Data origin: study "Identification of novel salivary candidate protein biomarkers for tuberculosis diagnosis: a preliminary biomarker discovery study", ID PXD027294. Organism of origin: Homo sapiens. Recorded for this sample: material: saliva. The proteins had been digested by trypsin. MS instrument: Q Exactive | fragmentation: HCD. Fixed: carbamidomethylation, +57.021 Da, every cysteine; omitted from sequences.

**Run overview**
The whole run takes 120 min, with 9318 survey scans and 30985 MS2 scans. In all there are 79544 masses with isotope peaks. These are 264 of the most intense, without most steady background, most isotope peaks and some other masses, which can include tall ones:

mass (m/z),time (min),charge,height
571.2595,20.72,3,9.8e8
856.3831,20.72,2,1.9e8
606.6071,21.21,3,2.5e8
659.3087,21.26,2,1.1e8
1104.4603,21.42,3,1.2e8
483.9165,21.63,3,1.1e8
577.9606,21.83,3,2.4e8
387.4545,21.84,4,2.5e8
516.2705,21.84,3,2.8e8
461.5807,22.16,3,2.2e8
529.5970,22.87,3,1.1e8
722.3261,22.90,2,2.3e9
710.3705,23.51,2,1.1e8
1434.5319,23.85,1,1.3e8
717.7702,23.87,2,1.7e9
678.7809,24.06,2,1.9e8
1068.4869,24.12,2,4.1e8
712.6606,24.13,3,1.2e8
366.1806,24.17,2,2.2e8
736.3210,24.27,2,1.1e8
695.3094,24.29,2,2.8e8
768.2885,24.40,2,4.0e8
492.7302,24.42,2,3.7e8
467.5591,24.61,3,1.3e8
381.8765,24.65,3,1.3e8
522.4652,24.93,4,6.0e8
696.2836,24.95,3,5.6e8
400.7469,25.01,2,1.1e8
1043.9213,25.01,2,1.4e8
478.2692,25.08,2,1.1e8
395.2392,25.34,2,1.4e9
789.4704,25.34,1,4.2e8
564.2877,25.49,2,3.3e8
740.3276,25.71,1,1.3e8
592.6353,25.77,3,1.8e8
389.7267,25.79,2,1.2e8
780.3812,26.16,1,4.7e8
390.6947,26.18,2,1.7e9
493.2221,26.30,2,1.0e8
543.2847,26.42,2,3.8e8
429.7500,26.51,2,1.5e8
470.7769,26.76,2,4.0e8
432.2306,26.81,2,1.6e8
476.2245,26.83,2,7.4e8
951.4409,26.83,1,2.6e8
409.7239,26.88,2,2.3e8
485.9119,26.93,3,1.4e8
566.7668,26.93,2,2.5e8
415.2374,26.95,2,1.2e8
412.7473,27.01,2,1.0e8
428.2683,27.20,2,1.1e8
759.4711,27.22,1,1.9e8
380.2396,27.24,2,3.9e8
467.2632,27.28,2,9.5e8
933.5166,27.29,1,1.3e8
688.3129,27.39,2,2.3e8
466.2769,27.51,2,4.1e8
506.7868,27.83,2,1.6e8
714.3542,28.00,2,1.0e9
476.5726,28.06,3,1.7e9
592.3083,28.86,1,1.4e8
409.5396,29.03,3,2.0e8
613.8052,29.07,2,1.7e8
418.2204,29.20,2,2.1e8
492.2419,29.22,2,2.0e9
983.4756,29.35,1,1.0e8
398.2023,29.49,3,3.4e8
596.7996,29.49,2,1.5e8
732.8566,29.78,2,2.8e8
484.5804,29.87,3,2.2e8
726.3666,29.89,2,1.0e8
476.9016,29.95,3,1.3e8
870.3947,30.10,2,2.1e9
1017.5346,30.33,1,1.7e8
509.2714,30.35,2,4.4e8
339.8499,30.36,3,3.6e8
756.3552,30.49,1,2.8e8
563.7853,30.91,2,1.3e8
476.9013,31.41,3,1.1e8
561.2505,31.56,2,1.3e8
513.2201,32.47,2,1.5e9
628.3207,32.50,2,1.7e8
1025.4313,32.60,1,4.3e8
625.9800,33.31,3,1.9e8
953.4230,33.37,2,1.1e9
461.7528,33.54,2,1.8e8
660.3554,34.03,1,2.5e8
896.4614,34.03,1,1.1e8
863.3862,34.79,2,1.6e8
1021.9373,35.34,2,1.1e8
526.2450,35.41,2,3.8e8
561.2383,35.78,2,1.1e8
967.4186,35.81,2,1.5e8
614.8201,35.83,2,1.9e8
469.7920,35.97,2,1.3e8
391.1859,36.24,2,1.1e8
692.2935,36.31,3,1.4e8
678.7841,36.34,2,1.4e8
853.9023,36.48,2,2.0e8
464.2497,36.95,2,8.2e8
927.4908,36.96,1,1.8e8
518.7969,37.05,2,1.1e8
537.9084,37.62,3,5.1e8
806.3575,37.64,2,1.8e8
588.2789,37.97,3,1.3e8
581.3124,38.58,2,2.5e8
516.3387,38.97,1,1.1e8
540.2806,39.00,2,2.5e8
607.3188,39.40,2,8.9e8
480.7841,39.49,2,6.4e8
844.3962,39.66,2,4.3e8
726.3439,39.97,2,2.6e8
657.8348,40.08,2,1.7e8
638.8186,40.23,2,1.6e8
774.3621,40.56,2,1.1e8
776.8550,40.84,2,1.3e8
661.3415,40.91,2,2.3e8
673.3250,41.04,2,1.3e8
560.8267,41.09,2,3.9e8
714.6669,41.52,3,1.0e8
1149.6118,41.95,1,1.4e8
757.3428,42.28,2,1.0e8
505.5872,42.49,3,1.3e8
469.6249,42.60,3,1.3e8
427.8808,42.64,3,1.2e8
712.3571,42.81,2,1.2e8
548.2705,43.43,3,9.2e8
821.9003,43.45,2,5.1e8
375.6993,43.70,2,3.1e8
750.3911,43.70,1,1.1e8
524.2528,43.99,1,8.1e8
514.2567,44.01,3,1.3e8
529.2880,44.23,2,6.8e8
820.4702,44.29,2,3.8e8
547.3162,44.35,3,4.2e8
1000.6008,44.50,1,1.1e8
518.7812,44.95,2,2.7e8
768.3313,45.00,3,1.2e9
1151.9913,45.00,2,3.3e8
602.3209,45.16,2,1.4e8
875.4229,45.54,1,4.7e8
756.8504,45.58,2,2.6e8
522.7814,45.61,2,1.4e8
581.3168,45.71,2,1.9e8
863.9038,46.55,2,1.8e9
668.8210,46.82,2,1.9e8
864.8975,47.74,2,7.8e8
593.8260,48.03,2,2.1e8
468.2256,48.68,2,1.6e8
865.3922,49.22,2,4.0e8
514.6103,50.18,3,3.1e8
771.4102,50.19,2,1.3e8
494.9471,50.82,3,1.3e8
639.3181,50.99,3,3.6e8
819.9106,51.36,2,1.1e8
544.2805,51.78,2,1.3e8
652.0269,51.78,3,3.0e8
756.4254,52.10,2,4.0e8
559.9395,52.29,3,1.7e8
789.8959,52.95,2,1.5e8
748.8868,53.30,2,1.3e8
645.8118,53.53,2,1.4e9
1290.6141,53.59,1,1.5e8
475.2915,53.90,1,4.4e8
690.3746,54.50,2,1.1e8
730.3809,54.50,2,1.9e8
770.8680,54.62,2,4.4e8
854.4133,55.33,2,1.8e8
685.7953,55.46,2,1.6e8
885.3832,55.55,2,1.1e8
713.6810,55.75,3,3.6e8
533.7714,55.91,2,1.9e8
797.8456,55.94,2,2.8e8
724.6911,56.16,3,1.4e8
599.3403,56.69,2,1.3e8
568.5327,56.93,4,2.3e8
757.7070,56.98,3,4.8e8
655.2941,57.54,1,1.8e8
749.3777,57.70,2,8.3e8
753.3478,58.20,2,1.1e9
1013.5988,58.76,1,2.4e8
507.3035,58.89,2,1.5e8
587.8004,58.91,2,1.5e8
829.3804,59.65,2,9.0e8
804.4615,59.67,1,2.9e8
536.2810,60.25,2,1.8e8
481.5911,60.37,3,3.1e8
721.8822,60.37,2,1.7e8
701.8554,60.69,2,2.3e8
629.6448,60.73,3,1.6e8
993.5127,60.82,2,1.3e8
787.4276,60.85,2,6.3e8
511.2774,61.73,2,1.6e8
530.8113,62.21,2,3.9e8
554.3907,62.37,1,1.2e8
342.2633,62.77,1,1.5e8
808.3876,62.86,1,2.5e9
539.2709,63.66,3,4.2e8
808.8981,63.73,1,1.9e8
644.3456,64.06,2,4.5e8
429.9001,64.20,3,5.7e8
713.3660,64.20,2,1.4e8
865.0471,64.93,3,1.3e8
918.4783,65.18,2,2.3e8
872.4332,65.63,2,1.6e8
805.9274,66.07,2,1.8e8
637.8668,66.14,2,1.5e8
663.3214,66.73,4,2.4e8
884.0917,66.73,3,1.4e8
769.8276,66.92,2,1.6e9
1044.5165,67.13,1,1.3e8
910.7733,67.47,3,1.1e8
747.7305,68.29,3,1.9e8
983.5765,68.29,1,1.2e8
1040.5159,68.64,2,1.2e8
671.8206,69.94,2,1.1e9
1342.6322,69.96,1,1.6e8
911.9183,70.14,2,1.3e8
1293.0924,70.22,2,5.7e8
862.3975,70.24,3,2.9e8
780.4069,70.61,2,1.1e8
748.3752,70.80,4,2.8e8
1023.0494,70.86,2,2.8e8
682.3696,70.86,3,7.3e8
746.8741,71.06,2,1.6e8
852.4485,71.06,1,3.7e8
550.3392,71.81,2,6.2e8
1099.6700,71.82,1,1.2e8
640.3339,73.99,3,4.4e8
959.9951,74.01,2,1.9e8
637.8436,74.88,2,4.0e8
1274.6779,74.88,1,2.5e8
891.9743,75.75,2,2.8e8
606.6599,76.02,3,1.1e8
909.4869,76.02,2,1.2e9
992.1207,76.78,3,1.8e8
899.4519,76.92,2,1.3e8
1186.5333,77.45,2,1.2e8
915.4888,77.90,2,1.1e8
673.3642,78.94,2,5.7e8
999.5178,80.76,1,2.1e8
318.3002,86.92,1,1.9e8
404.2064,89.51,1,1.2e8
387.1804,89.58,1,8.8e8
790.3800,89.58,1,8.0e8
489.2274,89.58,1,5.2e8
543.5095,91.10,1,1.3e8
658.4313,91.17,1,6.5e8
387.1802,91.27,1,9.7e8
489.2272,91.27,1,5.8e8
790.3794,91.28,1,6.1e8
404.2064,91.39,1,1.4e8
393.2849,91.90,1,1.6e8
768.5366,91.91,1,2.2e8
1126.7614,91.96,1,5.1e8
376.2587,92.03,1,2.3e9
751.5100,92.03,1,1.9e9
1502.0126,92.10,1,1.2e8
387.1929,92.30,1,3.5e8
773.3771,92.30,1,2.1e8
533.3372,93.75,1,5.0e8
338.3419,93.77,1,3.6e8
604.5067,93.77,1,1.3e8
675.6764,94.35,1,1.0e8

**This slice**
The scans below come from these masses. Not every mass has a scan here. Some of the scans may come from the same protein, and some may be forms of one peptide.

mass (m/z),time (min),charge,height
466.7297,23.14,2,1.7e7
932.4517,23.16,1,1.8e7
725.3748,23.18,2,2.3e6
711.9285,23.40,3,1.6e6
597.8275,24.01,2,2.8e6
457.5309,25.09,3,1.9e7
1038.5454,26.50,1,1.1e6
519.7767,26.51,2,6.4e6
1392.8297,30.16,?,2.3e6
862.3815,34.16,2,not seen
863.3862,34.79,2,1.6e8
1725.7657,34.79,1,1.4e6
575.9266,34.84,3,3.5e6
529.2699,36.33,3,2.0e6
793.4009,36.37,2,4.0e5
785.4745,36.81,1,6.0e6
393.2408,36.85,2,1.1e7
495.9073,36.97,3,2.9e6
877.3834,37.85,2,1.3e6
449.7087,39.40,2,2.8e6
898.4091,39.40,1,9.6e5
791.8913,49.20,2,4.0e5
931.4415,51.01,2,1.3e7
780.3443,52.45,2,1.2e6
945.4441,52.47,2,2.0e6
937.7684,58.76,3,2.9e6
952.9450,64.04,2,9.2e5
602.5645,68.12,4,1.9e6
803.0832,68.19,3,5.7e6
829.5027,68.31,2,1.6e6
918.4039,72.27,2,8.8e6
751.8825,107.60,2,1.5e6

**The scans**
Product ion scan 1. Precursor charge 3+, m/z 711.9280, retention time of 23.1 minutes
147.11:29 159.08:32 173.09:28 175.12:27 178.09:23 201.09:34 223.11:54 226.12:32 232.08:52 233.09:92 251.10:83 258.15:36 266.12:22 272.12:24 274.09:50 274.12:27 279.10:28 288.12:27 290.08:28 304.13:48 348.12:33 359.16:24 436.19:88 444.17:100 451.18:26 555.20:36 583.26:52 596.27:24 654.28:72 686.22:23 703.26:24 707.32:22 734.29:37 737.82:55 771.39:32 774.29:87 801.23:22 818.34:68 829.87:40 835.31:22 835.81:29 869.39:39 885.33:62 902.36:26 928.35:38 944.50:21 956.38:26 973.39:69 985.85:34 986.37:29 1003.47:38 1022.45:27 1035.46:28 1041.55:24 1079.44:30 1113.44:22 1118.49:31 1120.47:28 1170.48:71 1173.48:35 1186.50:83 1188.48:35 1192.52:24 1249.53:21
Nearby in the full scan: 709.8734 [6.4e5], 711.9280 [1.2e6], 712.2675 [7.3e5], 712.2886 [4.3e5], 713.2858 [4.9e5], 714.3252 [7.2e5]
Suggested sequence: YS[Formyl]DASDCHGEDSQAFCEK (confidence 70%) or YSDAS[Formyl]DCHGEDSQAFCEK (confidence 15%)
Same sequence; the site is what is uncertain.
Protein: Alpha-2-macroglobulin (A2M, P01023), if the peptide is right
Labelled peaks, assuming the first:
mz,ion
147.11,y1
436.19,y3
583.26,y4
654.28,y5
869.39,y7
1113.44,y9
1170.48,y10
734.29,y12++
835.31,y14++
928.35,y16++
985.85,y17++
279.10,b2
258.15,y2-H2O
251.10,a2
835.81,y14++ 13C

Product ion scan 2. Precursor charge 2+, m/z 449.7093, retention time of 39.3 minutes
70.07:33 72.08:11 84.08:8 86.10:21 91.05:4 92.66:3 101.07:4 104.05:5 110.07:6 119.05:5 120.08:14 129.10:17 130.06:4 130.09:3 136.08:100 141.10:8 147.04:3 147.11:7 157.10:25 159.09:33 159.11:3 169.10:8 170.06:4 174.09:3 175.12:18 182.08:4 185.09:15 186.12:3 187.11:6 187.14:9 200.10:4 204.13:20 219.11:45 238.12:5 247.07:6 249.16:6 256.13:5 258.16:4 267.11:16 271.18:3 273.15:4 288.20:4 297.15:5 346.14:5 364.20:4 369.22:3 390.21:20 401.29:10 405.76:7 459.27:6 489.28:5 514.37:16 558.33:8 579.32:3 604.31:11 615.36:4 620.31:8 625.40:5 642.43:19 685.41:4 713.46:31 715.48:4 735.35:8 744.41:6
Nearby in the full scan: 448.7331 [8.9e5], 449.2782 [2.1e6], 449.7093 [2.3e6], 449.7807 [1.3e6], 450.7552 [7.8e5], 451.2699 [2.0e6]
Suggested sequence: YMDVWGK (confidence 98%)
Protein: Immunoglobulin mu heavy chain (P0DOX6)
Labelled peaks:
mz,ion
147.11,y1
204.13,y2
390.21,y3
489.28,y4
604.31,y5
735.35,y6
129.10,y1-H2O
130.09,y1-NH3
186.12,y2-H2O
187.11,y2-NH3
267.11,a2
346.14,int MDV
72.08,Imm-V
84.08,Imm-K-NH3
104.05,Imm-M
136.08,Imm-Y
159.09,Imm-W

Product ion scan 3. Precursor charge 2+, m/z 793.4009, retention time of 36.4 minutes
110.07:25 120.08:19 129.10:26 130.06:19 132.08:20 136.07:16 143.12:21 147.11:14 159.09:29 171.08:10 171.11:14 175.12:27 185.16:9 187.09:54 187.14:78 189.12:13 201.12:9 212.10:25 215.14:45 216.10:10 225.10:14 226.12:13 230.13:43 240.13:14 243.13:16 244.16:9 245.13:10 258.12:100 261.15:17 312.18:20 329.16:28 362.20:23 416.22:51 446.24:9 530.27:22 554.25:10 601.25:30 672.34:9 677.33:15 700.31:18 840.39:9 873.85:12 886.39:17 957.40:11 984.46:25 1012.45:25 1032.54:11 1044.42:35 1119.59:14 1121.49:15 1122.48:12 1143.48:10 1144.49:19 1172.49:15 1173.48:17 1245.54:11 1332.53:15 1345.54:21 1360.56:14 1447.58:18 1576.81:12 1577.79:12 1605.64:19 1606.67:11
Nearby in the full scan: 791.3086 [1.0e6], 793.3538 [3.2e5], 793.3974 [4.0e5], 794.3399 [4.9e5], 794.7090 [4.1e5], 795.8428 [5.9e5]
Suggested sequence: EISHSWTGNLVTNK (confidence 85%)
Protein: Leukotriene A-4 hydrolase (LTA4H, P09960)
Labelled peaks:
mz,ion
147.11,y1
261.15,y2
362.20,y3
1032.54,y9
1119.59,y10
672.34,y12++
243.13,b2
554.25,b5
1012.45,b9
129.10,y1-H2O
215.14,a2
984.46,a9
110.07,Imm-H
159.09,Imm-W

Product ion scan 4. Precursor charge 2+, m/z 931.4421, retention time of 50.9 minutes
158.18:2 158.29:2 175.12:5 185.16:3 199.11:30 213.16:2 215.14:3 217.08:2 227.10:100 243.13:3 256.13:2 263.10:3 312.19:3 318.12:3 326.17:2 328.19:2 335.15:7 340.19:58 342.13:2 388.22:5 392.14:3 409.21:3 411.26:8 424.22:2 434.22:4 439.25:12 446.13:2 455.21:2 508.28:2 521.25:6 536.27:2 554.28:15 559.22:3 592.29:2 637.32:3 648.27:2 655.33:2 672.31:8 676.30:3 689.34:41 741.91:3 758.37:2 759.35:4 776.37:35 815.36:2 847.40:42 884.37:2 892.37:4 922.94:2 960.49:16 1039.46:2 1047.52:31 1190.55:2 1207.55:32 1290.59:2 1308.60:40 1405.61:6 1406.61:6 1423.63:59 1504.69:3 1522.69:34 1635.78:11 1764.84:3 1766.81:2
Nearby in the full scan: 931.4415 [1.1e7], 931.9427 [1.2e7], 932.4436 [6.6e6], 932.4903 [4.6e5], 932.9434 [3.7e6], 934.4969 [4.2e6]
Suggested sequence: PEIVDTCSLASPASVCR (confidence 99%)
Protein: Leukotriene A-4 hydrolase (LTA4H, P09960)
Labelled peaks:
mz,ion
175.12,y1
335.15,y2
434.22,y3
521.25,y4
592.29,y5
689.34,y6
776.37,y7
847.40,y8
960.49,y9
1047.52,y10
1207.55,y11
1308.60,y12
1423.63,y13
1522.69,y14
1635.78,y15
227.10,b2
340.19,b3
439.25,b4
554.28,b5
655.33,b6
815.36,b7
318.12,y2-NH3
672.31,y6-NH3
759.35,y7-NH3
1290.59,y12-H2O
1405.61,y13-H2O
1504.69,y14-H2O
536.27,b5-H2O
637.32,b6-H2O
884.37,b8-H2O
199.11,a2
312.19,a3
411.26,a4
185.16,int IV-CO
213.16,int IV
215.14,int EI-CO
217.08,int DT
243.13,int EI
256.13,int ASP
328.19,int IVD
1406.61,y13-H2O 13C

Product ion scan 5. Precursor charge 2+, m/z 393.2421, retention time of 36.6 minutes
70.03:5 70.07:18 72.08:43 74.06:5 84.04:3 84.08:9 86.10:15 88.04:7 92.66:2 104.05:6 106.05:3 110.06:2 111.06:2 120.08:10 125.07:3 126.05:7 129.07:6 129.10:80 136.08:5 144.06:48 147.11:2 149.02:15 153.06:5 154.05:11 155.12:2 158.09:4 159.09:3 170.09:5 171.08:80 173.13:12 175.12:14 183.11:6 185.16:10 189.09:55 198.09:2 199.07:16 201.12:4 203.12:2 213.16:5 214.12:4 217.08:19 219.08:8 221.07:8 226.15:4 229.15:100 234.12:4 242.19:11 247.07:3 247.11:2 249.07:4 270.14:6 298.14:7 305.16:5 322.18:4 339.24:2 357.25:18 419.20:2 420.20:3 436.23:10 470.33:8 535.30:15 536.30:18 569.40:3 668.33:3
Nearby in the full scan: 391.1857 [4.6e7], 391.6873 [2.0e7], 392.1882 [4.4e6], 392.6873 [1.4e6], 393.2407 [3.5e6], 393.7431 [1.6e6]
Suggested sequence: DTVIKPL (confidence 95%)
Protein: Alpha-2-macroglobulin (A2M, P01023)
Labelled peaks:
mz,ion
229.15,y2
357.25,y3
470.33,y4
569.40,y5
217.08,b2
339.24,y3-H2O
199.07,b2-H2O
298.14,b3-H2O
88.04,a1
189.09,a2
70.07,Imm-P
72.08,Imm-V
74.06,Imm-T
84.08,Imm-K-NH3
86.10,Imm-L/I

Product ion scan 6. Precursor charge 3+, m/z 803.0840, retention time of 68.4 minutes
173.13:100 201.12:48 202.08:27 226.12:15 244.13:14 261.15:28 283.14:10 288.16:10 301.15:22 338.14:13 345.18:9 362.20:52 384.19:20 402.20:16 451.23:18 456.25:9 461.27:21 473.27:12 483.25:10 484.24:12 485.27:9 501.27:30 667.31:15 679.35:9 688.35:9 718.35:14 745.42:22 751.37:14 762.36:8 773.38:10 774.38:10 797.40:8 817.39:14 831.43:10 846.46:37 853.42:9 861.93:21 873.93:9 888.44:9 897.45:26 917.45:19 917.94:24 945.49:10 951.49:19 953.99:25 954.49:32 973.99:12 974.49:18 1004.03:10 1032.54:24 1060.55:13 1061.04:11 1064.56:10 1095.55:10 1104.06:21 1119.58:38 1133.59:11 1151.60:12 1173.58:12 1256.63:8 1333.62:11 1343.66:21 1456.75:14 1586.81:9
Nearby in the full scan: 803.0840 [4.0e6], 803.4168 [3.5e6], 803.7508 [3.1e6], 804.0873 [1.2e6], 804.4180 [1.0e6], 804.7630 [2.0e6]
Against scan 3, the neutral mass is about 821.44 Da heavier. Shared peaks include scan 3's y2, y3, y9 and y10. Moved by the same mass: scan 3's b2 to 1064.56 (b10 here).
Suggested sequence: SLSNVIAHEISHSWTGNLVTNK (confidence 99%)
Protein: Leukotriene A-4 hydrolase (LTA4H, P09960)
Labelled peaks:
mz,ion
261.15,y2
362.20,y3
461.27,y4
745.42,y7
846.46,y8
1032.54,y9
1119.58,y10
1256.63,y11
1343.66,y12
1456.75,y13
861.93,y15++
897.45,y16++
953.99,y17++
1060.55,y19++
1104.06,y20++
201.12,b2
288.16,b3
402.20,b4
501.27,b5
951.49,b9
1064.56,b10
1151.60,b11
688.35,b13++
917.45,b17++
973.99,b18++
244.13,y2-NH3
345.18,y3-NH3
853.42,y15-NH3++
888.44,y16-H2O++
1095.55,y20-NH3++
384.19,b4-H2O
483.25,b5-H2O
484.24,b5-NH3
1133.59,b11-H2O
679.35,b13-H2O++
173.13,a2
473.27,a5
797.40,precursor-NH3+++
202.08,int SN
283.14,int SNV-H2O
301.15,int SNV
338.14,int AHE
451.23,int IAHE
917.94,b17++ 13C
954.49,y17++ 13C
974.49,b18++ 13C

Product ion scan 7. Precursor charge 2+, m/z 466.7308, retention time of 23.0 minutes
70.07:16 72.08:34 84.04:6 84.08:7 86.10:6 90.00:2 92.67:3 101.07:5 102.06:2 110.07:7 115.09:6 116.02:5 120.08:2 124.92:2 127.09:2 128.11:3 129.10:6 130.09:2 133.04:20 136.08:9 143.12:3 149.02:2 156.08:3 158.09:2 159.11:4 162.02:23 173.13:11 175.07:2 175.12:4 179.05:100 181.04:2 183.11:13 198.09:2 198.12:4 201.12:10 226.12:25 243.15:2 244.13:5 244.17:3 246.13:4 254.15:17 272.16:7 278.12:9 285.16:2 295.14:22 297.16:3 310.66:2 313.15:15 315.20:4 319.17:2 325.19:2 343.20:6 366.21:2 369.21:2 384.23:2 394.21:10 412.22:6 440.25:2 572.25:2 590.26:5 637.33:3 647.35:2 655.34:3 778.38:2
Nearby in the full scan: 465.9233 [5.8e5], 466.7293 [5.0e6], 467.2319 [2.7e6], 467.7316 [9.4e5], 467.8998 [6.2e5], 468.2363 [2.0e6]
Suggested sequence: VTAAPQSVC (confidence 99%)
Protein: Alpha-2-macroglobulin (A2M, P01023)
Labelled peaks:
mz,ion
179.05,y1
278.12,y2
590.26,y5
201.12,b2
272.16,b3
343.20,b4
440.25,b5
655.34,b7
572.25,y5-H2O
183.11,b2-H2O
254.15,b3-H2O
325.19,b4-H2O
637.33,b7-H2O
173.13,a2
244.17,a3
315.20,a4
198.12,int PQ-CO
226.12,int PQ
244.13,int TAA
295.14,int PQS-H2O
297.16,int APQ
313.15,int PQS
412.22,int PQSV
70.07,Imm-P
72.08,Imm-V
84.04,Imm-Q-NH3
101.07,Imm-Q
133.04,Imm-C(cam)

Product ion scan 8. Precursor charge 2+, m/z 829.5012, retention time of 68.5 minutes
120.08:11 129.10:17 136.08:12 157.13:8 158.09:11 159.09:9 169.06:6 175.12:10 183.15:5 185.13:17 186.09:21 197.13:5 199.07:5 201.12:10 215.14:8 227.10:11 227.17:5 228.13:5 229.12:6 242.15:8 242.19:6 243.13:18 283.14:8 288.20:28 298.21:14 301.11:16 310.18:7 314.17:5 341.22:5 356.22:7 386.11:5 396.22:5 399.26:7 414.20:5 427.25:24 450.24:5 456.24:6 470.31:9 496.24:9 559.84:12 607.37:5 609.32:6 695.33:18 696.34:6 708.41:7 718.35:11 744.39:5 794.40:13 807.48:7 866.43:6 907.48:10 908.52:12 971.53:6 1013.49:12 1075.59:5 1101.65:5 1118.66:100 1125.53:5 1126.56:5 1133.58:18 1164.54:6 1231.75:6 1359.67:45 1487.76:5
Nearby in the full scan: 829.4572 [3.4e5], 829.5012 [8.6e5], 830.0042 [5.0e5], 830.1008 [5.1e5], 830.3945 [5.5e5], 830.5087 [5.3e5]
Suggested sequence: ALLEIPLTVTHPVVR (confidence 99%)
Protein: Alpha-2-macroglobulin (A2M, P01023)
Labelled peaks:
mz,ion
175.12,y1
470.31,y4
607.37,y5
708.41,y6
807.48,y7
908.52,y8
1118.66,y10
559.84,y10++
1231.75,y11
185.13,b2
298.21,b3
427.25,b4
158.09,y1-NH3
1101.65,y10-NH3
157.13,a2
399.26,a4
356.22,int LLE

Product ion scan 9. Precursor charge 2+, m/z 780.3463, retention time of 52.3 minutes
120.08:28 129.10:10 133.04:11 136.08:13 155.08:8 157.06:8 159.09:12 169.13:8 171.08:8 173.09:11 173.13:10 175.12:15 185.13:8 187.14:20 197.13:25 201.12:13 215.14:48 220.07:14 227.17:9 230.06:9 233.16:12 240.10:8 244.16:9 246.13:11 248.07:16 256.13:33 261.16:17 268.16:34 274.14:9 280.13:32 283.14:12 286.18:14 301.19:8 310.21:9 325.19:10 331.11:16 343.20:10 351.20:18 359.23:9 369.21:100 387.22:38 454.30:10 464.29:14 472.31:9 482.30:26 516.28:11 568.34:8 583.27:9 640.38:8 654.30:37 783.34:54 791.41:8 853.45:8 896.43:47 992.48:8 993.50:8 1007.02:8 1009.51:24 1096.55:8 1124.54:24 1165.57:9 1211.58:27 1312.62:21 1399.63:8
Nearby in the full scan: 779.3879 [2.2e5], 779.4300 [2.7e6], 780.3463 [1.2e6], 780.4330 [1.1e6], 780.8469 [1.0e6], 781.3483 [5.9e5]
Suggested sequence: CSTSS[Formyl]LLEACTFR (confidence 70%) or CSTS[Formyl]SLLEACTFR (confidence 15%)
Same sequence; the site is what is uncertain.
Protein: Serotransferrin (TF, P02787)
Labelled peaks, assuming the first:
mz,ion
175.12,y1
583.27,y4
654.30,y5
783.34,y6
896.43,y7
1009.51,y8
1124.54,y9
1211.58,y10
1312.62,y11
248.07,b2
992.48,y8-NH3
230.06,b2-H2O
331.11,b3-H2O
133.04,a1
220.07,a2
120.08,Imm-F

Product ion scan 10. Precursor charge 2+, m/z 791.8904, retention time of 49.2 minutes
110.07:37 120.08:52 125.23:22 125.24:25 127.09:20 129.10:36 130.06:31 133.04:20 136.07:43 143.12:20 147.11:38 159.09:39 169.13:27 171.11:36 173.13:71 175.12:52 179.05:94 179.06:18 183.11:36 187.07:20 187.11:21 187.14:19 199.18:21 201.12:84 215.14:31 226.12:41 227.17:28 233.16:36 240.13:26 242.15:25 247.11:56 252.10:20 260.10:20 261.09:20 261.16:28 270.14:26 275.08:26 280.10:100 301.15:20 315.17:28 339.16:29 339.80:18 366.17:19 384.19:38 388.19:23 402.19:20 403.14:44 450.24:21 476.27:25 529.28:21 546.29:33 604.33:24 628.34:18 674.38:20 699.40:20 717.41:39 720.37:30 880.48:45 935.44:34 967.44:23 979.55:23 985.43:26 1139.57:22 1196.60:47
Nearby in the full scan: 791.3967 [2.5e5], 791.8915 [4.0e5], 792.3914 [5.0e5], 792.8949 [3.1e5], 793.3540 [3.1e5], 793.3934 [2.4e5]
Suggested sequence: VTGEGCVYLQTS[Formyl]LK (confidence 55%) or VTGEGCVYLQT[Formyl]SLK (confidence 35%)
Same sequence; the site is what is uncertain.
Protein: Alpha-2-macroglobulin (A2M, P01023)
Labelled peaks, assuming the first:
mz,ion
147.11,y1
476.27,y4
604.33,y5
717.41,y6
880.48,y7
979.55,y8
1139.57,y9
1196.60,y10
201.12,b2
129.10,y1-H2O
699.40,y6-H2O
183.11,b2-H2O
240.13,b3-H2O
173.13,a2
133.04,Imm-C(cam)
136.07,Imm-Y

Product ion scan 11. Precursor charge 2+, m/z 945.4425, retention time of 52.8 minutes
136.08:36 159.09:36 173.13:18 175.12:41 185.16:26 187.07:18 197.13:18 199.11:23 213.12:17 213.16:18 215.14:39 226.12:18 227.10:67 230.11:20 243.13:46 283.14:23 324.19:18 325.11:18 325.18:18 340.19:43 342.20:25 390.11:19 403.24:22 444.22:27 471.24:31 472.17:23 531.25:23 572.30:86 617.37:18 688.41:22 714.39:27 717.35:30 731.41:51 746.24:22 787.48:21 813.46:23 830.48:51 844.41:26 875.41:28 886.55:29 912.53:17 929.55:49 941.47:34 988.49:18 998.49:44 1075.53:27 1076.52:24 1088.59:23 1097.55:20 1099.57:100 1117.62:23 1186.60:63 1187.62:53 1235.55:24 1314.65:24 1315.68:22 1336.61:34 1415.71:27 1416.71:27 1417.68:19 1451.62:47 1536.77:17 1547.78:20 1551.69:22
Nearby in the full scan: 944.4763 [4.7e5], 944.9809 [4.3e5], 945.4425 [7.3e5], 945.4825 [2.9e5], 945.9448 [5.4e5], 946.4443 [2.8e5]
Suggested sequence: PEIVDTCSLASPAS[Formyl]VCR (confidence 45%) or PEIVDTCSLAS[Formyl]PASVCR (confidence 40%)
Same sequence; the site is what is uncertain.
Protein: Leukotriene A-4 hydrolase (LTA4H, P09960)
Labelled peaks, assuming the first:
mz,ion
175.12,y1
875.41,y8
988.49,y9
1075.53,y10
1235.55,y11
1336.61,y12
1451.62,y13
227.10,b2
340.19,b3
199.11,a2

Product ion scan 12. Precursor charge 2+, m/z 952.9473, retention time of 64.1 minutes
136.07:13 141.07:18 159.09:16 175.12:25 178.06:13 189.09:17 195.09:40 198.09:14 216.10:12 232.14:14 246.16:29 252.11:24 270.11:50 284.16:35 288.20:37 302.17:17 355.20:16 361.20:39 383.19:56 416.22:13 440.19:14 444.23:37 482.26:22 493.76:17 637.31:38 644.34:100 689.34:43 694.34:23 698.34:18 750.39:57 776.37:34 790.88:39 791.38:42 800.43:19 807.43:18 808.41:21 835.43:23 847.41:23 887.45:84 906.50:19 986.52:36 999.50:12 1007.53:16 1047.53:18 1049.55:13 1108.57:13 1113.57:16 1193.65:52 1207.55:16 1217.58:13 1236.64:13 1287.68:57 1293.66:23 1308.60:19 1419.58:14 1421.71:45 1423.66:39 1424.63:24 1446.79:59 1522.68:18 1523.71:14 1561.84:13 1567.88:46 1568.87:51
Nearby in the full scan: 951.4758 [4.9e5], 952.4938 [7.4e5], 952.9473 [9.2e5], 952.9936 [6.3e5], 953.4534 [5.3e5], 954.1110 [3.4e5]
Compared with scan 4, the neutral mass is about 43.01 Da heavier. The peaks in common include that scan's y1, y6, y7, y8, y10, y11, y12 and y14. Moved by the same mass: scan 4's b2 to 270.11, b3 to 383.19, b4 to 482.26, b6 to 698.34.
Suggested sequence: [Carbamyl]-PEIVDTCSLASPASVCR (confidence 90%)
Protein: Leukotriene A-4 hydrolase (LTA4H, P09960)
Labelled peaks:
mz,ion
175.12,y1
689.34,y6
776.37,y7
847.41,y8
1047.53,y10
1207.55,y11
1308.60,y12
1522.68,y14
141.07,b1
270.11,b2
383.19,b3
482.26,b4
698.34,b6
355.20,a3

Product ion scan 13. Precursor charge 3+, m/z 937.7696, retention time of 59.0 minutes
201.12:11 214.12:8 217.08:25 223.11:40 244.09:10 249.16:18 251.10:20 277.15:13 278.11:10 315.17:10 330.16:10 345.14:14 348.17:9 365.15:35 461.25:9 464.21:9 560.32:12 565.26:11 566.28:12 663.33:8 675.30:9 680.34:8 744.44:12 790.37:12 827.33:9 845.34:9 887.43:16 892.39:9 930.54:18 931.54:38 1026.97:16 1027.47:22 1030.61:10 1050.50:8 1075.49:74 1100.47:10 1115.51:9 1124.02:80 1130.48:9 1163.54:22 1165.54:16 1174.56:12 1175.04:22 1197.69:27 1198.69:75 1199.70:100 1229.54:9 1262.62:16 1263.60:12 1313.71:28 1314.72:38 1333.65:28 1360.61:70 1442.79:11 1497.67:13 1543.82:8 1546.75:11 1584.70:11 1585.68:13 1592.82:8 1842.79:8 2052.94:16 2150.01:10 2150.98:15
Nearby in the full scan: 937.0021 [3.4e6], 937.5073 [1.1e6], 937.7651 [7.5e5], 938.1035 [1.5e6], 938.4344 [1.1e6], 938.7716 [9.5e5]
Suggested sequence: SYNVTPPPIEESHPYYQEIYNDR (confidence 99%)
Protein: Bisphosphoglycerate mutase (BPGM, P07738)
Labelled peaks:
mz,ion
680.34,y5
1360.61,y10
1497.67,y11
1584.70,y12
1842.79,y14
2052.94,y16
1026.97,y16++
1075.49,y17++
1124.02,y18++
251.10,b2
365.15,b3
464.21,b4
565.26,b5
1115.51,y18-NH3++
1165.54,y19-H2O++
223.11,a2
315.17,int NVT
566.28,int PPIEE
663.33,int PPPIEE
1027.47,y16++ 13C

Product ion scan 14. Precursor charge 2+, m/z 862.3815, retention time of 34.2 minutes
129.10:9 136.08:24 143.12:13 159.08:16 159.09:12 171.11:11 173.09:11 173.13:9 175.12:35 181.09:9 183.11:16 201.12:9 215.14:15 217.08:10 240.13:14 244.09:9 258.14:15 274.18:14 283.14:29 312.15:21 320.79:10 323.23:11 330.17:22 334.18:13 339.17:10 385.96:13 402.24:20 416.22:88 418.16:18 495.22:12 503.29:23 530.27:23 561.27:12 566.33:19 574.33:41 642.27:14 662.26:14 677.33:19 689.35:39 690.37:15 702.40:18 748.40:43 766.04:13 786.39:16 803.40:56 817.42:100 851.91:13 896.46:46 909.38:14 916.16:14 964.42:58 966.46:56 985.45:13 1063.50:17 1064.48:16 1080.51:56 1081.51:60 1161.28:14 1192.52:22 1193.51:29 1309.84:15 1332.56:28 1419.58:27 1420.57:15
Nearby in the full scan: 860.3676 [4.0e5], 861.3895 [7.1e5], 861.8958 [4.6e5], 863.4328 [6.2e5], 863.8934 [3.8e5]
Suggested sequence: unknown

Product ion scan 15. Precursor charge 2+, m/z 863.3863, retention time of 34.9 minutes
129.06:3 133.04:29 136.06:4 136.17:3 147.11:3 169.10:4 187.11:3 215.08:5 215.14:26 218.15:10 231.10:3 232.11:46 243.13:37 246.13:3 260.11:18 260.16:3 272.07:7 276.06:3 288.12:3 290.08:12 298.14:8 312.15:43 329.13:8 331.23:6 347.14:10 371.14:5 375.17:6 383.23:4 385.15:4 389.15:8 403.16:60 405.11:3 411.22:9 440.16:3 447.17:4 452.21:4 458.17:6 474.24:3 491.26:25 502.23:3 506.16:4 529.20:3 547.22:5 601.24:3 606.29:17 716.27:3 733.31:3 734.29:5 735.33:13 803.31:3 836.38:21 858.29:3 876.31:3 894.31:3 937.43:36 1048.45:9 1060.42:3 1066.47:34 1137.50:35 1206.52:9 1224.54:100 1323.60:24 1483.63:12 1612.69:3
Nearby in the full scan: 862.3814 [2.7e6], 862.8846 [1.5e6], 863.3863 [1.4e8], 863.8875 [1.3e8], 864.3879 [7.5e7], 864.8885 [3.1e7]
Suggested sequence: IECVSAETTEDCIAK (confidence 99%)
Protein: Serotransferrin (TF, P02787)
Labelled peaks:
mz,ion
147.11,y1
218.15,y2
331.23,y3
491.26,y4
606.29,y5
735.33,y6
836.38,y7
937.43,y8
1066.47,y9
1137.50,y10
1224.54,y11
1323.60,y12
1483.63,y13
1612.69,y14
243.13,b2
403.16,b3
502.23,b4
474.24,y4-NH3
1048.45,y9-H2O
1206.52,y11-H2O
733.31,y13-H2O++
385.15,b3-H2O
215.14,a2
375.17,a3
169.10,int VS-H2O
187.11,int VS
231.10,int ET
232.11,int CV-CO
260.11,int CV
272.07,int EC-H2O
276.06,int DC
288.12,int SAE
290.08,int EC
329.13,int CVS-H2O
347.14,int CVS
371.14,int ECV-H2O
389.15,int ECV
405.11,int EDC
447.17,int TTED
506.16,int TEDC
133.04,Imm-C(cam)

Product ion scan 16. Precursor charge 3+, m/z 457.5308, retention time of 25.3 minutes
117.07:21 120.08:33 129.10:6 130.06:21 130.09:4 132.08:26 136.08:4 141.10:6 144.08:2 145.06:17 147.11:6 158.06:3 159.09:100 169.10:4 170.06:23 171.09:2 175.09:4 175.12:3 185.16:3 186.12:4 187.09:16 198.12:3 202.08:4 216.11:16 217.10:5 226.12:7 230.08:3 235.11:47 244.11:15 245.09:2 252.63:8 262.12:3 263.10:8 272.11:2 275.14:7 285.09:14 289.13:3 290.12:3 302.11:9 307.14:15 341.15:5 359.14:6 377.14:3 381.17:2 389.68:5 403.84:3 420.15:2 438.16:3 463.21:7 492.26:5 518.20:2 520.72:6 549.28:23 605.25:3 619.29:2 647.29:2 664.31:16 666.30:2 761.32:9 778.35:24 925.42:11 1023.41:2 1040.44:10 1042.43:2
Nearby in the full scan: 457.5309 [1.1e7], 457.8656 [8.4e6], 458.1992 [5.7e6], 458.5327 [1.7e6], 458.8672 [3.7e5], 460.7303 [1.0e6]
Suggested sequence: DFSLM[Oxidation]ASDDPEK (confidence 90%)
Protein: Arf-GAP with coiled-coil, ANK repeat and PH domain-containing protein 1 (ACAP1, Q15027)
Labelled peaks:
mz,ion
147.11,y1
761.32,y7
381.17,y7++
263.10,b2
463.21,b4
129.10,y1-H2O
130.09,y1-NH3
245.09,b2-H2O
235.11,a2
120.08,Imm-F

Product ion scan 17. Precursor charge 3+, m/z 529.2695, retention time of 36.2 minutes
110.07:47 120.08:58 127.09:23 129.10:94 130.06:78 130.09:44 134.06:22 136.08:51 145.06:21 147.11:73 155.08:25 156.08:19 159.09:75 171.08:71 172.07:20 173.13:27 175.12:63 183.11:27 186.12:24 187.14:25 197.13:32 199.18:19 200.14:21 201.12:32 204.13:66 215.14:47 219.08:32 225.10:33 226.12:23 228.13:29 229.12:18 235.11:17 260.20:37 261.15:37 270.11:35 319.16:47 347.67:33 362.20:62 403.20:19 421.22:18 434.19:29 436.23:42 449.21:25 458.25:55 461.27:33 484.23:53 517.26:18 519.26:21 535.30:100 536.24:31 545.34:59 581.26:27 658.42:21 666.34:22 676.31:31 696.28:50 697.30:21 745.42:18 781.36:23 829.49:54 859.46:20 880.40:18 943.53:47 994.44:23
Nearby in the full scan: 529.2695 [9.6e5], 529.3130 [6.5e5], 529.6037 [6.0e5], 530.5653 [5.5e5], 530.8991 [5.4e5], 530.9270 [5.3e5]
Same neutral mass as scan 3, at another charge and at about the same time. The peaks in common include scan 3's y1, y2 and y3.
Suggested sequence: EISHSWTGNLVTNK (confidence 90%)
Protein: Leukotriene A-4 hydrolase (LTA4H, P09960)
Labelled peaks:
mz,ion
147.11,y1
261.15,y2
362.20,y3
461.27,y4
745.42,y7
129.10,y1-H2O
130.09,y1-NH3
449.21,b4-H2O
880.40,b8-H2O
994.44,b9-H2O
215.14,a2
110.07,Imm-H
159.09,Imm-W

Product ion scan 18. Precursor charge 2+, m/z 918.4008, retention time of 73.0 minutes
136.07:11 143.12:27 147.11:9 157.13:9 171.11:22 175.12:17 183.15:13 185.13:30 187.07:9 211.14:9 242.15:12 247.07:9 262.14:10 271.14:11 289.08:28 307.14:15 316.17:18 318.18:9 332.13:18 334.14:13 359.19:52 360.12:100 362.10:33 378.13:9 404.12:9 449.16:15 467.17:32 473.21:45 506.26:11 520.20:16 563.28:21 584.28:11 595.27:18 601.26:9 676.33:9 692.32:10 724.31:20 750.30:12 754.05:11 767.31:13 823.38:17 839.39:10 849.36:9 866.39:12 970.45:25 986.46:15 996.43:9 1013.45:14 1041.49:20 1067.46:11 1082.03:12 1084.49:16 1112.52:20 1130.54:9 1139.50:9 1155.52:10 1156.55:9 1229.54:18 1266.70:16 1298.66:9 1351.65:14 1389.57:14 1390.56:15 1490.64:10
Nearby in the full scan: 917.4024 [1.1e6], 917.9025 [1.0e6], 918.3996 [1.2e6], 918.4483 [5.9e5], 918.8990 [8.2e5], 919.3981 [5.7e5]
Suggested sequence: IAMMCNEFFEGFPDK (confidence 90%)
Protein: Protein S100-A4 (S100A4, P26447)
Labelled peaks:
mz,ion
147.11,y1
262.14,y2
359.19,y3
506.26,y4
563.28,y5
692.32,y6
839.39,y7
986.46,y8
1229.54,y10
1389.57,y11
185.13,b2
316.17,b3
157.13,a2
334.14,int FEG
404.12,int CNE
1390.56,y11 13C

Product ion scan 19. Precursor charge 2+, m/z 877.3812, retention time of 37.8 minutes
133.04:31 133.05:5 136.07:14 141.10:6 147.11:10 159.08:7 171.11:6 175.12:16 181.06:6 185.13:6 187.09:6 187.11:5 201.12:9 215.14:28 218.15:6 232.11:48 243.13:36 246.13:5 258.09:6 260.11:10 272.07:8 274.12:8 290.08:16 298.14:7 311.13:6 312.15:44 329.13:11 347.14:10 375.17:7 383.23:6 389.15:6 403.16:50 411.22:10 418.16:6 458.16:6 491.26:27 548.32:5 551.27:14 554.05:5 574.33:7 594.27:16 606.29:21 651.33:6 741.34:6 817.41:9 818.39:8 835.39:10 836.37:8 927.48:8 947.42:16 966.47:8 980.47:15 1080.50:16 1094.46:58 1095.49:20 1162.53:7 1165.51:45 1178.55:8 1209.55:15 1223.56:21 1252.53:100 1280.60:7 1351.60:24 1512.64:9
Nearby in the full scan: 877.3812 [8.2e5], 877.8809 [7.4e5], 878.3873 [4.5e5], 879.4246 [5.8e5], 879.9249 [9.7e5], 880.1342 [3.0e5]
Relative to scan 15, the neutral mass is about 27.99 Da heavier. Recurring here: that scan's b2, b3, y1, y2, y4, y5 and y7. Shifted by that mass: scan 15's y9 to 1094.46, y10 to 1165.51, y11 to 1252.53, y12 to 1351.60.
Suggested sequence: IECVSAET[Formyl]TEDCIAK (confidence 80%) or IECVSAETT[Formyl]EDCIAK (confidence 10%)
Same sequence; the site is what is uncertain.
Protein: Serotransferrin (TF, P02787)
Labelled peaks, assuming the first:
mz,ion
147.11,y1
218.15,y2
491.26,y4
606.29,y5
836.37,y7
1094.46,y9
1165.51,y10
1252.53,y11
1351.60,y12
243.13,b2
403.16,b3
201.12,y2-NH3
947.42,y8-H2O
215.14,a2
375.17,a3
159.08,int SA
185.13,int IA
187.11,int VS
232.11,int CV-CO
246.13,int CI-CO
260.11,int CV
272.07,int EC-H2O
274.12,int CI
290.08,int EC
329.13,int CVS-H2O
347.14,int CVS
389.15,int ECV
133.04,Imm-C(cam)

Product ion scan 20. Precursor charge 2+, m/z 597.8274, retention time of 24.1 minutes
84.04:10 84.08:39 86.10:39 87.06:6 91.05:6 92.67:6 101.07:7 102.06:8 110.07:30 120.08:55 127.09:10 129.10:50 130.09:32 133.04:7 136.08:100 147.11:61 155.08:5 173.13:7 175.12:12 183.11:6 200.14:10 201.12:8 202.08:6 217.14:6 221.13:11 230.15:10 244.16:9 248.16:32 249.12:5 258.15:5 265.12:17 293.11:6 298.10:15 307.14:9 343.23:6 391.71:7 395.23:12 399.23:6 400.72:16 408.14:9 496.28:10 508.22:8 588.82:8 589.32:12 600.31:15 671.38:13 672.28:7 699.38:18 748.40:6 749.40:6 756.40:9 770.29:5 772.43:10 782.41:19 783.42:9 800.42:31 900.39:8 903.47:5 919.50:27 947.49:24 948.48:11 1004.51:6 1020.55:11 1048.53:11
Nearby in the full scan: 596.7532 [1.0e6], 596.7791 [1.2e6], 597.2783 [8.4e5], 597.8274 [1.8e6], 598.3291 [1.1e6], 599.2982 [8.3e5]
Suggested sequence: RLENSVTFTK (confidence 99%)
Protein: Transmembrane protease serine 11D (TMPRSS11D, O60235)
Labelled peaks:
mz,ion
147.11,y1
248.16,y2
395.23,y3
496.28,y4
399.23,b3
600.31,b5
699.38,b6
800.42,b7
400.72,b7++
947.49,b8
1048.53,b9
129.10,y1-H2O
130.09,y1-NH3
230.15,y2-H2O
782.41,b7-H2O
391.71,b7-H2O++
671.38,a6
772.43,a7
919.50,a8
1020.55,a9
588.82,precursor-H2O++
589.32,precursor-NH3++
173.13,int VT-CO
183.11,int VT-H2O
201.12,int VT
221.13,int TF-CO
249.12,int TF
84.04,Imm-E-H2O
84.08,Imm-K-NH3
86.10,Imm-L/I
87.06,Imm-N
102.06,Imm-E
120.08,Imm-F

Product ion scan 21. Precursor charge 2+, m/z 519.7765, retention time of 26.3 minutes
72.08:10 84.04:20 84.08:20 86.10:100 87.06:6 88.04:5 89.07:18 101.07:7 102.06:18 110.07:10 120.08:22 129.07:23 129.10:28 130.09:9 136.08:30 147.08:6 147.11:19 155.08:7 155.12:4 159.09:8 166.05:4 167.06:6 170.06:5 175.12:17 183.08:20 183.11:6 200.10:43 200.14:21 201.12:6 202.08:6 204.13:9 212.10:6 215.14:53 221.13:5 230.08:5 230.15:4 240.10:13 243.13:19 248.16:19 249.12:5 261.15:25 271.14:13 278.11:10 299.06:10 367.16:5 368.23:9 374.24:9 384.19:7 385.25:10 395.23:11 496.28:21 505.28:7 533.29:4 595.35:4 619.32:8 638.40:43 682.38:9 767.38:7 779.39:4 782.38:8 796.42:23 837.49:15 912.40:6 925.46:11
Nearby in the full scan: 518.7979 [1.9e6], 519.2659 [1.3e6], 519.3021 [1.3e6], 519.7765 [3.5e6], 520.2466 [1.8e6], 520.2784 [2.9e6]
Compared with scan 20, the neutral mass is about 156.10 Da lighter. Shared peaks include scan 20's y1, y2, y3 and y4. Moved by the same mass: scan 20's b3 to 243.13 (b2 here).
Suggested sequence: LENSVTFTK (confidence 99%)
Protein: Transmembrane protease serine 11D (TMPRSS11D, O60235)
Labelled peaks:
mz,ion
147.11,y1
248.16,y2
395.23,y3
496.28,y4
595.35,y5
682.38,y6
796.42,y7
925.46,y8
243.13,b2
129.10,y1-H2O
130.09,y1-NH3
230.15,y2-H2O
779.39,y7-NH3
215.14,a2
72.08,Imm-V
84.04,Imm-E-H2O
84.08,Imm-K-NH3
86.10,Imm-L/I
87.06,Imm-N
102.06,Imm-E
120.08,Imm-F

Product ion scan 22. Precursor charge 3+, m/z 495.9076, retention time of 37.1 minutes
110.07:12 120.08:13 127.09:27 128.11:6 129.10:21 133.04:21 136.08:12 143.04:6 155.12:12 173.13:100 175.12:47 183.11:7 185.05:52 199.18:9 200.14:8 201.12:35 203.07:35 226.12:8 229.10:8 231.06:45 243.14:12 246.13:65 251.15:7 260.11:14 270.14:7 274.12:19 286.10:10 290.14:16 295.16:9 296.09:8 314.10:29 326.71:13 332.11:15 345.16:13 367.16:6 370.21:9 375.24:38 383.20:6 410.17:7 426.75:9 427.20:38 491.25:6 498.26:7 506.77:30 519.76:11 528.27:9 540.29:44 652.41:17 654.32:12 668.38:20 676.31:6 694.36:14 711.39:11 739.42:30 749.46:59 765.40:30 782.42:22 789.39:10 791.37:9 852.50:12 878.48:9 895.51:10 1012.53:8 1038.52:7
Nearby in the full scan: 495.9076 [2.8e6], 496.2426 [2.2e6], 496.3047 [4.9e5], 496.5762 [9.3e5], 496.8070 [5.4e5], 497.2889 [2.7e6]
Suggested sequence: not identified

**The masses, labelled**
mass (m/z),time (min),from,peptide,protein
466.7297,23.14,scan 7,VTAAPQSVC,A2M
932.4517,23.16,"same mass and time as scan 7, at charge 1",VTAAPQSVC,A2M
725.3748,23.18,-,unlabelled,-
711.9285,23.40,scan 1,YS[Formyl]DASDCHGEDSQAFCEK (uncertain),"A2M, if the peptide is right"
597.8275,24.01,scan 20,RLENSVTFTK,TMPRSS11D
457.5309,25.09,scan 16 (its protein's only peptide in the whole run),DFSLM[Oxidation]ASDDPEK,ACAP1 (rests on one peptide)
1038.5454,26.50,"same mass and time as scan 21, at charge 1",LENSVTFTK,TMPRSS11D
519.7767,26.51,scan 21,LENSVTFTK,TMPRSS11D
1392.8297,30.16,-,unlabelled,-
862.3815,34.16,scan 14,unlabelled,-
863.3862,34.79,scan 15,IECVSAETTEDCIAK,TF
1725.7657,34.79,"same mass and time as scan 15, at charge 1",IECVSAETTEDCIAK,TF
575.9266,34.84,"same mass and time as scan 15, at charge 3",IECVSAETTEDCIAK,TF
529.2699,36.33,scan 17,EISHSWTGNLVTNK,LTA4H
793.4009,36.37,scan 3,EISHSWTGNLVTNK,LTA4H
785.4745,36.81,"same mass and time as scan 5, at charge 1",DTVIKPL,A2M
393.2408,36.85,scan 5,DTVIKPL,A2M
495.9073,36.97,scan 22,unlabelled,-
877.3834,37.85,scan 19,IECVSAET[Formyl]TEDCIAK (site uncertain),TF
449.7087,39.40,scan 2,YMDVWGK,Immunoglobulin mu heavy chain (P0DOX6)
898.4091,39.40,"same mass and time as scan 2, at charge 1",YMDVWGK,Immunoglobulin mu heavy chain (P0DOX6)
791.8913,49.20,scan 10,VTGEGCVYLQTS[Formyl]LK (site uncertain),A2M
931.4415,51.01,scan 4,PEIVDTCSLASPASVCR,LTA4H
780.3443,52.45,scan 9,CSTSS[Formyl]LLEACTFR (site uncertain),TF
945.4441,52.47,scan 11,PEIVDTCSLASPAS[Formyl]VCR (site uncertain),LTA4H
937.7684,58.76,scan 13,SYNVTPPPIEESHPYYQEIYNDR,BPGM
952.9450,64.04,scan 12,[Carbamyl]-PEIVDTCSLASPASVCR,LTA4H
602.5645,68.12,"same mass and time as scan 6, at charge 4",SLSNVIAHEISHSWTGNLVTNK,LTA4H
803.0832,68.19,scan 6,SLSNVIAHEISHSWTGNLVTNK,LTA4H
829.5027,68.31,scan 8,ALLEIPLTVTHPVVR,A2M
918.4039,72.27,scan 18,IAMMCNEFFEGFPDK,S100A4
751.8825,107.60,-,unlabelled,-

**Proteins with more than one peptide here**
- Scans 3, 4, 6, 11, 12 and 17: 3 peptides of Leukotriene A-4 hydrolase (LTA4H, P09960). These scans cover residues 2-18 and 289-310 of its 611 residues.
- Scans 5, 7, 8 and 10: 4 peptides of Alpha-2-macroglobulin (A2M, P01023). These scans cover residues 587-595, 897-903, 1108-1122 and 1316-1329 of its 1474 residues. Scan 1 may belong here too.
- Scans 9, 15 and 19: 2 peptides of Serotransferrin (TF, P02787). These scans cover residues 385-399 and 684-696 of its 698 residues.
- Scans 20 and 21: 2 peptides of Transmembrane protease serine 11D (TMPRSS11D, O60235). These scans cover residues 277-286 of its 418 residues.